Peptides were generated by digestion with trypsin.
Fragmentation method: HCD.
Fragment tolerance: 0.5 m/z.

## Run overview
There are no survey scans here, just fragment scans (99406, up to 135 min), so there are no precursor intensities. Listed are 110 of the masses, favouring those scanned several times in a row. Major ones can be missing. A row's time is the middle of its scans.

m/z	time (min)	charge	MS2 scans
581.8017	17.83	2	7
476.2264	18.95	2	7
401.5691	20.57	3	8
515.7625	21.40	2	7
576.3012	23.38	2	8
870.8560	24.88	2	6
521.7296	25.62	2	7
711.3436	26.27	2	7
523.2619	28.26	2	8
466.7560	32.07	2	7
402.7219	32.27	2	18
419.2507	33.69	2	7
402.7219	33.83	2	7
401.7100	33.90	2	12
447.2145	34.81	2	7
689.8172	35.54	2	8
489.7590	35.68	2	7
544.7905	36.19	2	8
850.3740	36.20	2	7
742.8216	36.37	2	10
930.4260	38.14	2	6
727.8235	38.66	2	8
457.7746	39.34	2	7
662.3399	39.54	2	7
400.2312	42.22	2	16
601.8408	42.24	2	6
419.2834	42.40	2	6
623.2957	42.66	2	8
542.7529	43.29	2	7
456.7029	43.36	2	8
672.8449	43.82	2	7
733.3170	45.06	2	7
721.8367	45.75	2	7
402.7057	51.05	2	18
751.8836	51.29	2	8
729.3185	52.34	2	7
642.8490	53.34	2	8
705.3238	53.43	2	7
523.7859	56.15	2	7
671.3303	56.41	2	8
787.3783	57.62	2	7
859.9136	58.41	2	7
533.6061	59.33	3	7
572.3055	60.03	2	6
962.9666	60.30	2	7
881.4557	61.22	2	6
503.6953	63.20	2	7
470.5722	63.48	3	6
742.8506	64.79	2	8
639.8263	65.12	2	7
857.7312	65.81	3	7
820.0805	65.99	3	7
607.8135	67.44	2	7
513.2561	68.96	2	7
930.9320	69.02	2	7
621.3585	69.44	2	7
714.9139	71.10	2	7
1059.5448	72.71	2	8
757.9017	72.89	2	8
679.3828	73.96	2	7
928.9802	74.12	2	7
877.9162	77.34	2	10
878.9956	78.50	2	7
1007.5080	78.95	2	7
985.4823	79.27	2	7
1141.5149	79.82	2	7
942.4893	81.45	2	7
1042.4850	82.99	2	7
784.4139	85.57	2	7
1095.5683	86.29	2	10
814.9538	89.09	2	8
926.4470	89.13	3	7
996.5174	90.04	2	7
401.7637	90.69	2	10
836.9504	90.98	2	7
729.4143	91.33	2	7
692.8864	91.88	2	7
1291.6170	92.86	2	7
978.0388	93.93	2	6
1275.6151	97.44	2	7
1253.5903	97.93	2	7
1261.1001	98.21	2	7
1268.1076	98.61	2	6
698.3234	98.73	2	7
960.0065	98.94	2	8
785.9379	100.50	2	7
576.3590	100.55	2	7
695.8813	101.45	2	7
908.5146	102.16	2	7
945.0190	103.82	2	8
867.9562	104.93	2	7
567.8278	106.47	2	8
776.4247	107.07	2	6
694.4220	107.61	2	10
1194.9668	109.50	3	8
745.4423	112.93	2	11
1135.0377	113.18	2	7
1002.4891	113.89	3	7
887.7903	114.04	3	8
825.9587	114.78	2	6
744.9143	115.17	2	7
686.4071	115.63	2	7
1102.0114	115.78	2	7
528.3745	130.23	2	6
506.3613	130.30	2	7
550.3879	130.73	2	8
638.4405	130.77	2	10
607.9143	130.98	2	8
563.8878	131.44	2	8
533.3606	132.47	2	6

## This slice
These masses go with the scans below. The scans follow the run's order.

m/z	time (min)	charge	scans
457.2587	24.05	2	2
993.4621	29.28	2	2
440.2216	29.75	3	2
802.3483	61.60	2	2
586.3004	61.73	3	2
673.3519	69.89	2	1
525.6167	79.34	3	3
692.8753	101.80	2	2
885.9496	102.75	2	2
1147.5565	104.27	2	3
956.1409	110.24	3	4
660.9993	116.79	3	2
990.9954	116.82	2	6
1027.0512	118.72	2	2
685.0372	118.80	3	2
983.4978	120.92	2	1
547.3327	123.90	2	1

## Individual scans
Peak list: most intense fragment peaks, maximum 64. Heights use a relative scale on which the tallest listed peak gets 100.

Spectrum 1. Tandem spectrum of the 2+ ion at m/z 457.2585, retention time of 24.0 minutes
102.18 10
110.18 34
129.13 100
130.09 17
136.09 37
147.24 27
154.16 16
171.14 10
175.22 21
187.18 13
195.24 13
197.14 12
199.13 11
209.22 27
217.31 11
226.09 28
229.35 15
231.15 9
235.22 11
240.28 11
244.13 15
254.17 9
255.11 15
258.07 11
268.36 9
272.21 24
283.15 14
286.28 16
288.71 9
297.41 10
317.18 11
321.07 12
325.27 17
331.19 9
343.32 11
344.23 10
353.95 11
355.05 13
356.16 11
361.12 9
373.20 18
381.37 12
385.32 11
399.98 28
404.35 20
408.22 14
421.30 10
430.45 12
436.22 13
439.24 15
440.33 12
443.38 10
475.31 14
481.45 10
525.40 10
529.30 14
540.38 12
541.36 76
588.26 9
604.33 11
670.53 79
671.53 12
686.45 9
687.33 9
Fragment matches: [(175.22, "y(1)"), (226.09, "b(2)-H2O"), (244.13, "b(2)"), (254.17, "y(2)-H2O"), (272.21, "y(2)"), (373.20, "b(3)"), (385.32, "y(3)"), (529.30, "b(5)"), (541.36, "y(5)"), (670.53, "y(6)"), (671.53, "y(6) iso1")]
Match: DKEGVLPR
Confidence: 0.99

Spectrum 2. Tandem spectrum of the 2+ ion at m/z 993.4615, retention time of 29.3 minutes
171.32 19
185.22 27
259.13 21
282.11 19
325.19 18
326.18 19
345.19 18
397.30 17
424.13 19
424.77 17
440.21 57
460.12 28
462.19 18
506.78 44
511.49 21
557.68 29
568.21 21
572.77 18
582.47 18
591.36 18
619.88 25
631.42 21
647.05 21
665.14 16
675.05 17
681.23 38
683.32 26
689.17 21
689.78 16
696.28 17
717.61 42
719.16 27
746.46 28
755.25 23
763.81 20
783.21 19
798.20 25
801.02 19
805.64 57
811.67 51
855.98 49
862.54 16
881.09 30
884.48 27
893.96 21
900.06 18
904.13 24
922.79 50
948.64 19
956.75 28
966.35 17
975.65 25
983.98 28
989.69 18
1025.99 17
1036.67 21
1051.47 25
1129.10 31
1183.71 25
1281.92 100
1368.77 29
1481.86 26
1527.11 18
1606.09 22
Fragment matches: [(325.19, "y(3)-H2O"), (326.18, "y(3)-NH3"), (345.19, "b(4)-H2O"), (440.21, "y(4)"), (460.12, "b(5)"), (683.32, "y(6)"), (763.81, "y(16)^2+"), (855.98, "y(18)^2+"), (1281.92, "y(13)"), (1368.77, "y(14)")]
Match: STSSPSASPGQGTSAQDPAPR
Confidence: 0.90

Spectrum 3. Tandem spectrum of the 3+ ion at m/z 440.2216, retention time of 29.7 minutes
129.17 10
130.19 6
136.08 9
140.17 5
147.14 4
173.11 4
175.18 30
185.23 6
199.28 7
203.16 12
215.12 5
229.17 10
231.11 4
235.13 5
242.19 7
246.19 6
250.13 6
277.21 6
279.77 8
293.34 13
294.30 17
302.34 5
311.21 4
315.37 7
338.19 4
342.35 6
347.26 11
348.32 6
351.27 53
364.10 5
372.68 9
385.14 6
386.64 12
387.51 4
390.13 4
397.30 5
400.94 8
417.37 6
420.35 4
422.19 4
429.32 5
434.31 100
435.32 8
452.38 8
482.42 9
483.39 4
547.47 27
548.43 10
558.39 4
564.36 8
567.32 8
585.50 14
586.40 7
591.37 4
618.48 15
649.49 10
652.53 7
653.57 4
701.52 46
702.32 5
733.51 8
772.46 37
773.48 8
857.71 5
Fragment matches: [(136.08, "immonium Y"), (175.18, "y(1)"), (246.19, "y(2)"), (277.21, "b(2)-NH3"), (294.30, "b(2)"), (347.26, "y(3)"), (351.27, "b(5)^2+"), (386.64, "b(6)^2+"), (429.32, "a(3)"), (434.31, "y(4)"), (435.32, "y(4) iso1"), (547.47, "y(5)"), (548.43, "y(5) iso1"), (591.37, "y(10)^2+"), (618.48, "y(6)"), (701.52, "b(5)"), (702.32, "b(5) iso1"), (733.51, "y(7)"), (772.46, "b(6)"), (773.48, "b(6) iso1")]
Match: HRYEDALSTAR
Confidence: 0.99

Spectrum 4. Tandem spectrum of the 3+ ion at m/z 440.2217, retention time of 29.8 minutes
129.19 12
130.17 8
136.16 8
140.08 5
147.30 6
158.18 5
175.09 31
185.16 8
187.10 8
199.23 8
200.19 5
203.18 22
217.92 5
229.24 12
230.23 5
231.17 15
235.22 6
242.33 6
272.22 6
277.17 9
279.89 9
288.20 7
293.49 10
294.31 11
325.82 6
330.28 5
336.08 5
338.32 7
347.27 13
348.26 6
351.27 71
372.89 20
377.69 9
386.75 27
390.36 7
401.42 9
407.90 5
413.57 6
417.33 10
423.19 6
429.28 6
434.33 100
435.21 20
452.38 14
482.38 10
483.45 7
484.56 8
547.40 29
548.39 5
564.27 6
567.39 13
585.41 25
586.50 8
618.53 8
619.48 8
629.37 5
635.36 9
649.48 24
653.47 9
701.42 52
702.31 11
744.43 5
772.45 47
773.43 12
Same precursor as scan 3 and at about the same time. The peaks in common include that scan's b(5)^2+, b(6), b(6)^2+, y(1), y(3), y(4), y(5) and y(6).
Fragment matches: [(136.16, "immonium Y"), (158.18, "y(1)-NH3"), (175.09, "y(1)"), (229.24, "y(2)-NH3 or b(3)^2+"), (294.31, "b(2)"), (330.28, "y(3)-NH3"), (347.27, "y(3)"), (351.27, "b(5)^2+"), (386.75, "b(6)^2+"), (417.33, "y(4)-NH3"), (429.28, "a(3)"), (434.33, "y(4)"), (435.21, "y(4) iso1"), (547.40, "y(5)"), (548.39, "y(5) iso1"), (618.53, "y(6)"), (701.42, "b(5)"), (702.31, "b(5) iso1"), (772.45, "b(6)"), (773.43, "b(6) iso1")]
Match: HRYEDALSTAR
Confidence: 0.99

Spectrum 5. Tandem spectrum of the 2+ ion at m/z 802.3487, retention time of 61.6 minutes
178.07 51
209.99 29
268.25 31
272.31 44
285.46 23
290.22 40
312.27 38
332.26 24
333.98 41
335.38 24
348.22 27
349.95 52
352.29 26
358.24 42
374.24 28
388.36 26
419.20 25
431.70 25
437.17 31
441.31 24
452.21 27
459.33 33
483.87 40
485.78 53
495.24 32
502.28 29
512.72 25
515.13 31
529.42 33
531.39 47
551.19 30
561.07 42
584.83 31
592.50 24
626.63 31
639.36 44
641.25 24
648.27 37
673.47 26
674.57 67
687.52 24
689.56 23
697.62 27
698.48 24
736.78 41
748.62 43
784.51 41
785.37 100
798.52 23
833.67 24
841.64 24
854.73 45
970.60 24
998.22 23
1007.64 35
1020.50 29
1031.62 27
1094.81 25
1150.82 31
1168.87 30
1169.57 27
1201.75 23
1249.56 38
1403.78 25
Fragment matches: none
Match: unidentified

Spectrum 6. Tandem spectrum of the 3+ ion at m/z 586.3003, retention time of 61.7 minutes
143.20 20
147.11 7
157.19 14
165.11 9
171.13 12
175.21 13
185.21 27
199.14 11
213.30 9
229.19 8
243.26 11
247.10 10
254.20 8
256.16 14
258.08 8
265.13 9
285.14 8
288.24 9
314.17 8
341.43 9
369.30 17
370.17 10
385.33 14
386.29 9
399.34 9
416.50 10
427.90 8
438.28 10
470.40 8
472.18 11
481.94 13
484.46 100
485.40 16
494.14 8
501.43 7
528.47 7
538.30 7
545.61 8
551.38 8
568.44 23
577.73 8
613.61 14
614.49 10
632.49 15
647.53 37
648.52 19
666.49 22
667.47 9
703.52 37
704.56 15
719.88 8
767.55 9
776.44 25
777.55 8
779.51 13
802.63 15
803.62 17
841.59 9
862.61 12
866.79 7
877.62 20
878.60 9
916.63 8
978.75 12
Fragment matches: [(157.19, "y(1)-H2O"), (175.21, "y(1)"), (243.26, "b(2)"), (288.24, "y(2)"), (484.46, "y(4)"), (485.40, "y(4) iso1"), (632.49, "y(11)^2+"), (647.53, "y(5)"), (648.52, "y(5) iso1"), (666.49, "b(7)"), (667.47, "b(7) iso1"), (776.44, "y(6)"), (777.55, "y(6) iso1"), (779.51, "b(8)"), (877.62, "y(7)"), (878.60, "y(7) iso1"), (978.75, "y(8)")]
Match: EIHGGN[+0.9840]GITTEYPVIR
Confidence: 0.90

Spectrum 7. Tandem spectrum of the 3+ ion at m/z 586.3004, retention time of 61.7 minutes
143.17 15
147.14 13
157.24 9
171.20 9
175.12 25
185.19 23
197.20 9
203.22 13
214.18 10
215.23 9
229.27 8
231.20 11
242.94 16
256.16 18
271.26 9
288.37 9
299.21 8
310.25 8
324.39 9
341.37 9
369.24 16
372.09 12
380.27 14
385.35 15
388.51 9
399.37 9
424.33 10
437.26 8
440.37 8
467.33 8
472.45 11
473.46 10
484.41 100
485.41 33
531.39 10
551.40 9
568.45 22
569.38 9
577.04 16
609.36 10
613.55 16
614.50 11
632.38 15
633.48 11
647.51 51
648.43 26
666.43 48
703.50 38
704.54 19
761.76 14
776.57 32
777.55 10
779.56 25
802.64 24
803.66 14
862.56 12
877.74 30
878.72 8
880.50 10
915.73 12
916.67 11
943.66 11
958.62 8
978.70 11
The same precursor as scan 6 and at about the same time. The peaks in common include that scan's b(8), y(1), y(2), y(4), y(5), y(6), y(8) and y(11)^2+.
Fragment matches: [(157.24, "y(1)-H2O"), (175.12, "y(1)"), (242.94, "y(4)^2+"), (271.26, "y(2)-NH3"), (288.37, "y(2)"), (324.39, "y(5)^2+"), (380.27, "b(3)"), (437.26, "b(4)"), (484.41, "y(4)"), (485.41, "y(4) iso1"), (609.36, "b(6)"), (632.38, "y(11)^2+"), (647.51, "y(5)"), (666.43, "b(7)"), (776.57, "y(6)"), (777.55, "y(6) iso1"), (779.56, "b(8)"), (862.56, "b(9)-H2O"), (880.50, "b(9)"), (978.70, "y(8)")]
Match: EIHGGN[+0.9840]GITTEYPVIR
Confidence: 0.98

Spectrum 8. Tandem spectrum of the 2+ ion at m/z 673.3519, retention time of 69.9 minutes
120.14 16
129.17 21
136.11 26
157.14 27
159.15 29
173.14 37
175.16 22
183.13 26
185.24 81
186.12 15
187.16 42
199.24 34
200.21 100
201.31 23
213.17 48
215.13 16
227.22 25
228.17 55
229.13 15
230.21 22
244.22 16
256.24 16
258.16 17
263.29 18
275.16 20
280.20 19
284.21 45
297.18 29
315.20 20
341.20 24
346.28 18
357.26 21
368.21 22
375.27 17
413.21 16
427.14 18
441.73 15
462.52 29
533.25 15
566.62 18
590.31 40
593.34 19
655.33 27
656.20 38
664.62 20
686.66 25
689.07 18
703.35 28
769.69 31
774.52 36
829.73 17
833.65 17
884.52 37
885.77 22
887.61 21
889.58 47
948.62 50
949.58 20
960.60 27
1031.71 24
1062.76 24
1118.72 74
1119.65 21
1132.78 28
Fragment matches: [(129.17, "y(1)-H2O"), (200.21, "a(2)"), (228.17, "b(2)"), (297.18, "b(3)-H2O"), (315.20, "b(3)"), (368.21, "b(4)-H2O"), (533.25, "y(5)"), (590.31, "y(6)"), (664.62, "parent-H2O^2+"), (703.35, "y(7)"), (774.52, "y(8)"), (884.52, "b(10)"), (889.58, "y(9)"), (960.60, "y(10)"), (1031.71, "y(11)"), (1118.72, "y(12)"), (1119.65, "y(12) iso1")]
Match: NLSAADALGADLSK
Confidence: 0.99

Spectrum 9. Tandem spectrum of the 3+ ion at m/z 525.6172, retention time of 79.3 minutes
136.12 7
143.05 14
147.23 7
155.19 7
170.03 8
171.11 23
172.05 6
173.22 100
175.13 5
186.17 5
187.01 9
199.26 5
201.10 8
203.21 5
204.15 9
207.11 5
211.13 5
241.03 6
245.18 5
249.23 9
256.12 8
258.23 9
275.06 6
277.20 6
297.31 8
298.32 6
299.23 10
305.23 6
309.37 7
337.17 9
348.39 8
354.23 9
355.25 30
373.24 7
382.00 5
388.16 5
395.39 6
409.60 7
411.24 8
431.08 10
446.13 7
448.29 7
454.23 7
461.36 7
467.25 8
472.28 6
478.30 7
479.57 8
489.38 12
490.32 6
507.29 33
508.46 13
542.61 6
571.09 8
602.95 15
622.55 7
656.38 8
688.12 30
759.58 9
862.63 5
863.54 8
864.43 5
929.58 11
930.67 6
Fragment matches: [(147.23, "y(1)"), (173.22, "a(2)"), (201.10, "b(2)"), (204.15, "y(2)"), (258.23, "b(3)"), (602.95, "y(12)^2+"), (622.55, "y(6)"), (688.12, "y(14)^2+"), (759.58, "y(7)"), (929.58, "y(9)"), (930.67, "y(9) iso1")]
Match: SIGLGAM[+15.9949]GLHSFLAGK
Confidence: 0.98

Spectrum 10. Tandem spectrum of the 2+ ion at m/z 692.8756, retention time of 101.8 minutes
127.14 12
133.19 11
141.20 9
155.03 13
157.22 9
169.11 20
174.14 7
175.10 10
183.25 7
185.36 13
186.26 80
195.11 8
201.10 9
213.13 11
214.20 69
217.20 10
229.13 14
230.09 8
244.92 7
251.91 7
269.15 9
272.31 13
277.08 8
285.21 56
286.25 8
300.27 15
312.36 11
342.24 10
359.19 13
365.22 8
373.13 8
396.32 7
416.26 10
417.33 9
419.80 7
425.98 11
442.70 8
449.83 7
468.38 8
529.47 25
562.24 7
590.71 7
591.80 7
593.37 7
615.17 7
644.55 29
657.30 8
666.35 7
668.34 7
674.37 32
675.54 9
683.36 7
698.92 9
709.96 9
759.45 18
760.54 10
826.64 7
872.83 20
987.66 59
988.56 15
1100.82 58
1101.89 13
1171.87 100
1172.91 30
Fragment matches: [(157.22, "y(1)-H2O"), (175.10, "y(1)"), (186.26, "a(2)"), (214.20, "b(2)"), (285.21, "b(3)"), (416.26, "y(3)"), (529.47, "y(4)"), (644.55, "y(5)"), (759.45, "y(6)"), (760.54, "y(6) iso1"), (872.83, "y(7)"), (987.66, "y(8)"), (988.56, "y(8) iso1"), (1100.82, "y(9)"), (1101.89, "y(9) iso1"), (1171.87, "y(10)"), (1172.91, "y(10) iso1")]
Match: NVALDLDDLLQR
Confidence: 0.99

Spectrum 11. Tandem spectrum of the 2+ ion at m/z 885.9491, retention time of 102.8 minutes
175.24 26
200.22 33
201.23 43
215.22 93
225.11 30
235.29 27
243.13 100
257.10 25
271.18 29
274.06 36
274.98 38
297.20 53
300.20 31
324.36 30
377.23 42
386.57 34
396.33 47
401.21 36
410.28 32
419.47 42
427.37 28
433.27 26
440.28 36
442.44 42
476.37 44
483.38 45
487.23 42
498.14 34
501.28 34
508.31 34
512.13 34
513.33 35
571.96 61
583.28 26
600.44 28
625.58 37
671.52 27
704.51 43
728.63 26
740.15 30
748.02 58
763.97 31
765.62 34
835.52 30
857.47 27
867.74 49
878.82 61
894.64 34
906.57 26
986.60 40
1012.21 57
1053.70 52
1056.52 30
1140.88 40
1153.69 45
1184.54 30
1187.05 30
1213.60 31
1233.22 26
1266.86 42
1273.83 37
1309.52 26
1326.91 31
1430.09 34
Fragment matches: [(175.24, "y(1)"), (215.22, "a(2)"), (225.11, "b(2)-H2O"), (243.13, "b(2)"), (274.06, "y(2)"), (324.36, "b(3)-H2O"), (396.33, "y(7)^2+"), (476.37, "y(4)"), (906.57, "y(8)"), (1053.70, "y(9)"), (1266.86, "y(11)"), (1430.09, "y(12)")]
Match: ELVYNVFDLSDTTVR
Confidence: 0.99

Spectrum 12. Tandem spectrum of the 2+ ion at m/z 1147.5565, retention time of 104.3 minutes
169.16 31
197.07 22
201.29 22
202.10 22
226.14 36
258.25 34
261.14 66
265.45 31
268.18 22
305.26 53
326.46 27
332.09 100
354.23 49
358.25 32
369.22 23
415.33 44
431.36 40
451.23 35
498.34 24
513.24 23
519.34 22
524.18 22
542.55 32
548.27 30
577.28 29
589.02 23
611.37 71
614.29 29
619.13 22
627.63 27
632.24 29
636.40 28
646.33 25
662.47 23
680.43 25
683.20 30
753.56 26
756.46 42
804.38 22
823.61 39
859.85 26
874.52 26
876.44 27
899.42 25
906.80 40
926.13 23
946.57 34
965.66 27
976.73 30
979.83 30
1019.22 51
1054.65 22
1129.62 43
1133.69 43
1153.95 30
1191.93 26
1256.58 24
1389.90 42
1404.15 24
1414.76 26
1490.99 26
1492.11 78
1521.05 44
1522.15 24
Fragment matches: [(169.16, "b(2)-H2O"), (258.25, "b(3)"), (305.26, "y(3)"), (611.37, "b(7)"), (662.47, "y(6)"), (756.46, "b(8)-H2O"), (906.80, "y(16)^2+"), (926.13, "y(17)-H2O^2+"), (1019.22, "y(19)^2+"), (1054.65, "y(20)^2+"), (1414.76, "b(14)-H2O"), (1521.05, "y(14)"), (1522.15, "y(14) iso1")]
Match: SVAPAGQYTIDDTIAELEDGTK
Confidence: 0.90

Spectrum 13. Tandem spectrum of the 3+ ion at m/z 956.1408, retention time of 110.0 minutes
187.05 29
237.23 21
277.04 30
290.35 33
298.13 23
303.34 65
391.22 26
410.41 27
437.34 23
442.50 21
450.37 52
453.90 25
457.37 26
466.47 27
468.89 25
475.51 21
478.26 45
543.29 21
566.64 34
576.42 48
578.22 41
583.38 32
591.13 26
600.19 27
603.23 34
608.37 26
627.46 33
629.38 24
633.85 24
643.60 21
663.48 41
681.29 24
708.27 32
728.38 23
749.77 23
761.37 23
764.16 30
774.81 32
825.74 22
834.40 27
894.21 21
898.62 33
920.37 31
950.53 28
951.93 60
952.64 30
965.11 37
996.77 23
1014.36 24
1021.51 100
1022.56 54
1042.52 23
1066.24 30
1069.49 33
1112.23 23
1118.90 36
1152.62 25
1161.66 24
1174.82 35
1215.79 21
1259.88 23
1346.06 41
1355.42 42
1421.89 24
Fragment matches: [(303.34, "y(2)"), (478.26, "b(5)-H2O"), (576.42, "y(5)"), (663.48, "y(6)"), (1021.51, "y(10)"), (1022.56, "y(10) iso1"), (1174.82, "b(12) or b(25)^2+"), (1421.89, "y(14)")]
Match: SSGYTLAQLGPVVATGETIADATSGTDQR
Confidence: 0.90

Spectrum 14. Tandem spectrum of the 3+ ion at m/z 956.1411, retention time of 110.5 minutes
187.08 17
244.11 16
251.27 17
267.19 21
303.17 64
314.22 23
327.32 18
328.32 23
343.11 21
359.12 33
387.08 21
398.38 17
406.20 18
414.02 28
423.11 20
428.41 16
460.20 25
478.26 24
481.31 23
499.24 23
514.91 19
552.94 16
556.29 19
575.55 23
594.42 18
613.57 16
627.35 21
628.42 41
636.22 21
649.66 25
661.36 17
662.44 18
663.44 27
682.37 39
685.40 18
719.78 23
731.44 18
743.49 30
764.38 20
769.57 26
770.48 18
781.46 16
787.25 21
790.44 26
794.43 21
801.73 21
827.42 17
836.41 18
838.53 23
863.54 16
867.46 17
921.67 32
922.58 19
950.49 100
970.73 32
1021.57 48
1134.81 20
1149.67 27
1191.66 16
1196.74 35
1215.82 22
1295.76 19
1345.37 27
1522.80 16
Same precursor as scan 13. Shared peaks include scan 13's y(2), y(6) and y(10).
Fragment matches: [(303.17, "y(2)"), (478.26, "b(5)-H2O"), (662.44, "b(7)-H2O"), (663.44, "y(6)"), (764.38, "y(7)"), (790.44, "b(8)-H2O"), (921.67, "b(9)"), (922.58, "b(9) iso1"), (950.49, "y(9)"), (1021.57, "y(10)"), (1522.80, "y(15)")]
Match: SSGYTLAQLGPVVATGETIADATSGTDQR
Confidence: 0.90

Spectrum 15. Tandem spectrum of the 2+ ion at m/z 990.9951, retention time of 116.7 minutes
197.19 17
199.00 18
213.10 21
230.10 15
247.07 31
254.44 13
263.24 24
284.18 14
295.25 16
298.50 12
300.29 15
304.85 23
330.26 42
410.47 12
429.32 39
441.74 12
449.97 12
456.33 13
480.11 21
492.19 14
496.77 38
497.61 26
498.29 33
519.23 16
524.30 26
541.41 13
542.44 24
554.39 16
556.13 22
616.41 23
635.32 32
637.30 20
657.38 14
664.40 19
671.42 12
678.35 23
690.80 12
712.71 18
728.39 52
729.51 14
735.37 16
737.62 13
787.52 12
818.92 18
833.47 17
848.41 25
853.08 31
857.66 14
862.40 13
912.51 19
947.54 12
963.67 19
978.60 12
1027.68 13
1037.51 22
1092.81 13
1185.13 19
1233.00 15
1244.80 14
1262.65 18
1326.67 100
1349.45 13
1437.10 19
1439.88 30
Fragment matches: [(213.10, "b(2)"), (429.32, "b(4)"), (524.30, "b(5)-H2O"), (542.44, "b(5)"), (635.32, "y(11)^2+"), (671.42, "y(5)"), (728.39, "y(6)"), (729.51, "y(6) iso1"), (912.51, "y(8)"), (1326.67, "y(12)"), (1439.88, "y(13)")]
Match: VLTDILGLEDALGDM[+15.9949]DFK
Confidence: 0.99

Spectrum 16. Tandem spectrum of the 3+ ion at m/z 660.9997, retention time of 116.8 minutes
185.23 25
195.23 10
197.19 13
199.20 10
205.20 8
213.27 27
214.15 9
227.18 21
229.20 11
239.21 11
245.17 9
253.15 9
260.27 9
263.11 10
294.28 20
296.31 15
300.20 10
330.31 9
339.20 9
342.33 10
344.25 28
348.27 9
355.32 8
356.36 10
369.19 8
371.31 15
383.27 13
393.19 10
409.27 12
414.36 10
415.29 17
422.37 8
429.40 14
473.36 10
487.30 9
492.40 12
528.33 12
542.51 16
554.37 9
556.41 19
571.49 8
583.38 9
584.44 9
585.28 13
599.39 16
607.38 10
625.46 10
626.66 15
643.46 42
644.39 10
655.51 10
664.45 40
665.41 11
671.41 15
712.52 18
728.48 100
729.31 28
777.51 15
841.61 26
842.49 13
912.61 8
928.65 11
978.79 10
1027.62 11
The same neutral mass as scan 15, at another charge and at about the same time. The peaks in common include scan 15's b(2), b(4), b(5), y(5), y(6) and y(8).
Fragment matches: [(213.27, "b(2)"), (294.28, "y(2)"), (296.31, "b(3)-H2O"), (409.27, "y(3)"), (429.40, "b(4)"), (542.51, "b(5)"), (556.41, "y(4)"), (655.51, "b(6)"), (671.41, "y(5)"), (712.52, "b(7)"), (728.48, "y(6)"), (729.31, "y(6) iso1"), (841.61, "y(7)"), (842.49, "y(7) iso1"), (912.61, "y(8)"), (1027.62, "y(9)")]
Match: VLTDILGLEDALGDM[+15.9949]DFK
Confidence: 0.99

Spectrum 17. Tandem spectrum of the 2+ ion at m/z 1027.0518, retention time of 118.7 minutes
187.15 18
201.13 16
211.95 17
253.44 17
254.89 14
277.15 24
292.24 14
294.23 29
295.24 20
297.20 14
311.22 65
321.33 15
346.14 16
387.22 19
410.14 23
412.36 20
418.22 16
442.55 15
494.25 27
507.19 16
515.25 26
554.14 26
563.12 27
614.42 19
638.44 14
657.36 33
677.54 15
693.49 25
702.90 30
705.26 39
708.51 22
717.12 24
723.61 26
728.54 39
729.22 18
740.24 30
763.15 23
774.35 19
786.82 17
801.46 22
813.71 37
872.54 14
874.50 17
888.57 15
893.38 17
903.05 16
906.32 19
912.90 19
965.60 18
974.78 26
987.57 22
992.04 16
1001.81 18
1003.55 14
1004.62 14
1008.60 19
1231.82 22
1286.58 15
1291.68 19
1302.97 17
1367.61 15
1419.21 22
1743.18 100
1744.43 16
Fragment matches: [(294.23, "b(3)-NH3"), (311.22, "b(3)"), (442.55, "y(4)"), (702.90, "y(6)"), (723.61, "a(7)"), (801.46, "y(7)"), (872.54, "y(8)"), (1302.97, "y(12)"), (1743.18, "y(16)")]
Match: NPVPEDVETLSAVFLPLGR
Confidence: 0.90

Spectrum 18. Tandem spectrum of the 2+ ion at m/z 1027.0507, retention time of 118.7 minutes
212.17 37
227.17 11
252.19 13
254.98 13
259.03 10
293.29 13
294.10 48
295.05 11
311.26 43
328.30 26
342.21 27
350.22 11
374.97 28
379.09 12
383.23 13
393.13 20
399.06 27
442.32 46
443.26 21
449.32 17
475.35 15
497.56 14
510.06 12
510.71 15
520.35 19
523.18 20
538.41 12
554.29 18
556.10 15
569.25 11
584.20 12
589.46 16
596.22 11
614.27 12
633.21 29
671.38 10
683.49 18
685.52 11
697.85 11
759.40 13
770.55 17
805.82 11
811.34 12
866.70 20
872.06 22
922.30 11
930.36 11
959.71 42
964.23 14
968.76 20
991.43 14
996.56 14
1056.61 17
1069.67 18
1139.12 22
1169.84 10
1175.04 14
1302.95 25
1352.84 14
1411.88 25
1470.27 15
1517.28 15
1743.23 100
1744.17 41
The same precursor as scan 17 and at about the same time. The peaks in common include that scan's b(3), y(4), y(12) and y(16).
Fragment matches: [(212.17, "b(2)"), (293.29, "b(3)-H2O"), (294.10, "b(3)-NH3"), (311.26, "b(3)"), (328.30, "y(3)-NH3"), (442.32, "y(4)"), (520.35, "b(5)-NH3"), (538.41, "y(5)-NH3"), (685.52, "y(6)-NH3"), (872.06, "y(16)^2+"), (959.71, "y(9)"), (1302.95, "y(12)"), (1743.23, "y(16)"), (1744.17, "y(16) iso1")]
Match: NPVPEDVETLSAVFLPLGR
Confidence: 0.90

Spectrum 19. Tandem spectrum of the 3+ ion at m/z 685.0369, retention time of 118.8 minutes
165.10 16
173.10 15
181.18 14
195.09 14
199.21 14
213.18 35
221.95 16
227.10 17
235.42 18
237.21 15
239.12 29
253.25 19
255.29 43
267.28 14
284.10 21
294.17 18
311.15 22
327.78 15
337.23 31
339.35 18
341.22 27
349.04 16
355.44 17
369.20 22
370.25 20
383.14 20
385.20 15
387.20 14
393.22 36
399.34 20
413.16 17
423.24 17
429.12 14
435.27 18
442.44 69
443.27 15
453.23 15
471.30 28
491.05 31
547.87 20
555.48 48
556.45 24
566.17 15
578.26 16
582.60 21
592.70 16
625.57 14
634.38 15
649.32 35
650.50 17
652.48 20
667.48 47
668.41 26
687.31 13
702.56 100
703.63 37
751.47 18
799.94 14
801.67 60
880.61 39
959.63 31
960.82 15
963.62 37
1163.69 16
The same neutral mass as scan 17, in a different charge state and at about the same time. Recurring here: scan 17's b(3), y(4), y(6) and y(7).
Fragment matches: [(195.09, "b(2)-NH3"), (221.95, "y(4)^2+"), (294.17, "b(3)-NH3"), (311.15, "b(3)"), (442.44, "y(4)"), (443.27, "y(4) iso1"), (491.05, "b(9)^2+"), (547.87, "b(10)^2+"), (555.48, "y(5)"), (556.45, "y(5) iso1"), (582.60, "b(11)-H2O^2+"), (634.38, "b(6)-H2O"), (652.48, "b(6)"), (667.48, "b(13)-H2O^2+"), (702.56, "y(6)"), (703.63, "y(6) iso1"), (751.47, "b(7)"), (801.67, "y(7)"), (880.61, "b(8)"), (959.63, "y(9)"), (960.82, "y(9) iso1"), (1163.69, "b(11)-H2O")]
Match: NPVPEDVETLSAVFLPLGR
Confidence: 0.99

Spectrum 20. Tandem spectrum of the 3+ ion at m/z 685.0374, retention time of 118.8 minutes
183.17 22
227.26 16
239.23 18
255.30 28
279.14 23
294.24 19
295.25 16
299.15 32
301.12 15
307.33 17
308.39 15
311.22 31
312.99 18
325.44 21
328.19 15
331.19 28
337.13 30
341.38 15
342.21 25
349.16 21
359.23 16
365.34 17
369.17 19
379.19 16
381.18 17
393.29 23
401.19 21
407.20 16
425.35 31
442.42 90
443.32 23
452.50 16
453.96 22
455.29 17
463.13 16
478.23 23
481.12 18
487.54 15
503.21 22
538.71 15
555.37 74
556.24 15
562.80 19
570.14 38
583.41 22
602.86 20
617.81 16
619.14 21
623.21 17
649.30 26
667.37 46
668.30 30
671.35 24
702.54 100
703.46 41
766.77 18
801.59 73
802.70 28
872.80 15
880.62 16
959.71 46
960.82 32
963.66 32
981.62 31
The same neutral mass as scan 17, at another charge and at about the same time. The peaks in common include that scan's b(3), y(4), y(6) and y(7).
Fragment matches: [(294.24, "b(3)-NH3"), (311.22, "b(3)"), (425.35, "y(4)-NH3"), (442.42, "y(4)"), (443.32, "y(4) iso1"), (555.37, "y(5)"), (556.24, "y(5) iso1"), (667.37, "b(13)-H2O^2+"), (702.54, "y(6)"), (703.46, "y(6) iso1"), (801.59, "y(7)"), (802.70, "y(7) iso1"), (880.62, "b(8)"), (959.71, "y(9)"), (960.82, "y(9) iso1"), (981.62, "b(9)")]
Match: NPVPEDVETLSAVFLPLGR
Confidence: 0.99

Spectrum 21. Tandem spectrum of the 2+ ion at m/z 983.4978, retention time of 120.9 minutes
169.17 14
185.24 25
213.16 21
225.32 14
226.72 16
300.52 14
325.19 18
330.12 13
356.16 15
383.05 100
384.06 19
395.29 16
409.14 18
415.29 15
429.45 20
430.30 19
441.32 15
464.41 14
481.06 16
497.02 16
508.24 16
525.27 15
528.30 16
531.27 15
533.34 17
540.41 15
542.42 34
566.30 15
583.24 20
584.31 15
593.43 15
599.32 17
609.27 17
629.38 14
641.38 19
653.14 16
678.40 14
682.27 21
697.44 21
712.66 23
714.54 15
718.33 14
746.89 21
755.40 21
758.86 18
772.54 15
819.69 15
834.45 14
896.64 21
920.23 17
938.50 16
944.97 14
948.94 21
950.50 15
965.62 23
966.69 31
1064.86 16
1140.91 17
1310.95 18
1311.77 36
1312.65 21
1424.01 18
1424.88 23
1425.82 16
Fragment matches: [(185.24, "a(2)"), (213.16, "b(2)"), (429.45, "b(4)"), (540.41, "y(4)"), (542.42, "b(5)"), (896.64, "y(8)"), (1140.91, "b(11) or y(10)"), (1310.95, "b(13) or y(12)"), (1424.01, "y(13)")]
Match: VLTDILGLEDALGDMDFK isolated at M+1
Confidence: 0.99

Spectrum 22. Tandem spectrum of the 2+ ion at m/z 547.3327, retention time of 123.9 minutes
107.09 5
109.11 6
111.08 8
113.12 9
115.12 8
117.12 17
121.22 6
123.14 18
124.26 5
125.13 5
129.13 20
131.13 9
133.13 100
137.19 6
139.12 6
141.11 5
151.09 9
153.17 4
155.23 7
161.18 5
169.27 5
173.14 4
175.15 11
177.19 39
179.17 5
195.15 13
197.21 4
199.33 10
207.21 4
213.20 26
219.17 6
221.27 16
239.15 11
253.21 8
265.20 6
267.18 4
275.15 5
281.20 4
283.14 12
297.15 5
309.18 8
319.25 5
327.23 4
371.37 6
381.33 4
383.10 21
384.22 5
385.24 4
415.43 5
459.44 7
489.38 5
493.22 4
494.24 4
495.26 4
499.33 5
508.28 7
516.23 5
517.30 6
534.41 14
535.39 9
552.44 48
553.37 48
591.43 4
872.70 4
Fragment matches: none
Match: unknown

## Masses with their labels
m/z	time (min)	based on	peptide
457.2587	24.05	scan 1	DKEGVLPR
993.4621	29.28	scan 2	STSSPSASPGQGTSAQDPAPR
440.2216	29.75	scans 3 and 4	HRYEDALSTAR
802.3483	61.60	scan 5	no label
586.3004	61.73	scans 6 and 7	EIHGGN[+0.9840]GITTEYPVIR
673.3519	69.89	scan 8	NLSAADALGADLSK
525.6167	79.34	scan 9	SIGLGAM[+15.9949]GLHSFLAGK
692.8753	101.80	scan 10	NVALDLDDLLQR
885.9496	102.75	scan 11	ELVYNVFDLSDTTVR
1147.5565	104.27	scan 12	SVAPAGQYTIDDTIAELEDGTK
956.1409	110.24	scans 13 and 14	SSGYTLAQLGPVVATGETIADATSGTDQR
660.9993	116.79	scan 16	VLTDILGLEDALGDM[+15.9949]DFK
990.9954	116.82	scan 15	VLTDILGLEDALGDM[+15.9949]DFK
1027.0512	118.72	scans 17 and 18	NPVPEDVETLSAVFLPLGR
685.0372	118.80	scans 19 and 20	NPVPEDVETLSAVFLPLGR
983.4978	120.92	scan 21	VLTDILGLEDALGDMDFK isolated at M+1
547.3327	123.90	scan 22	no label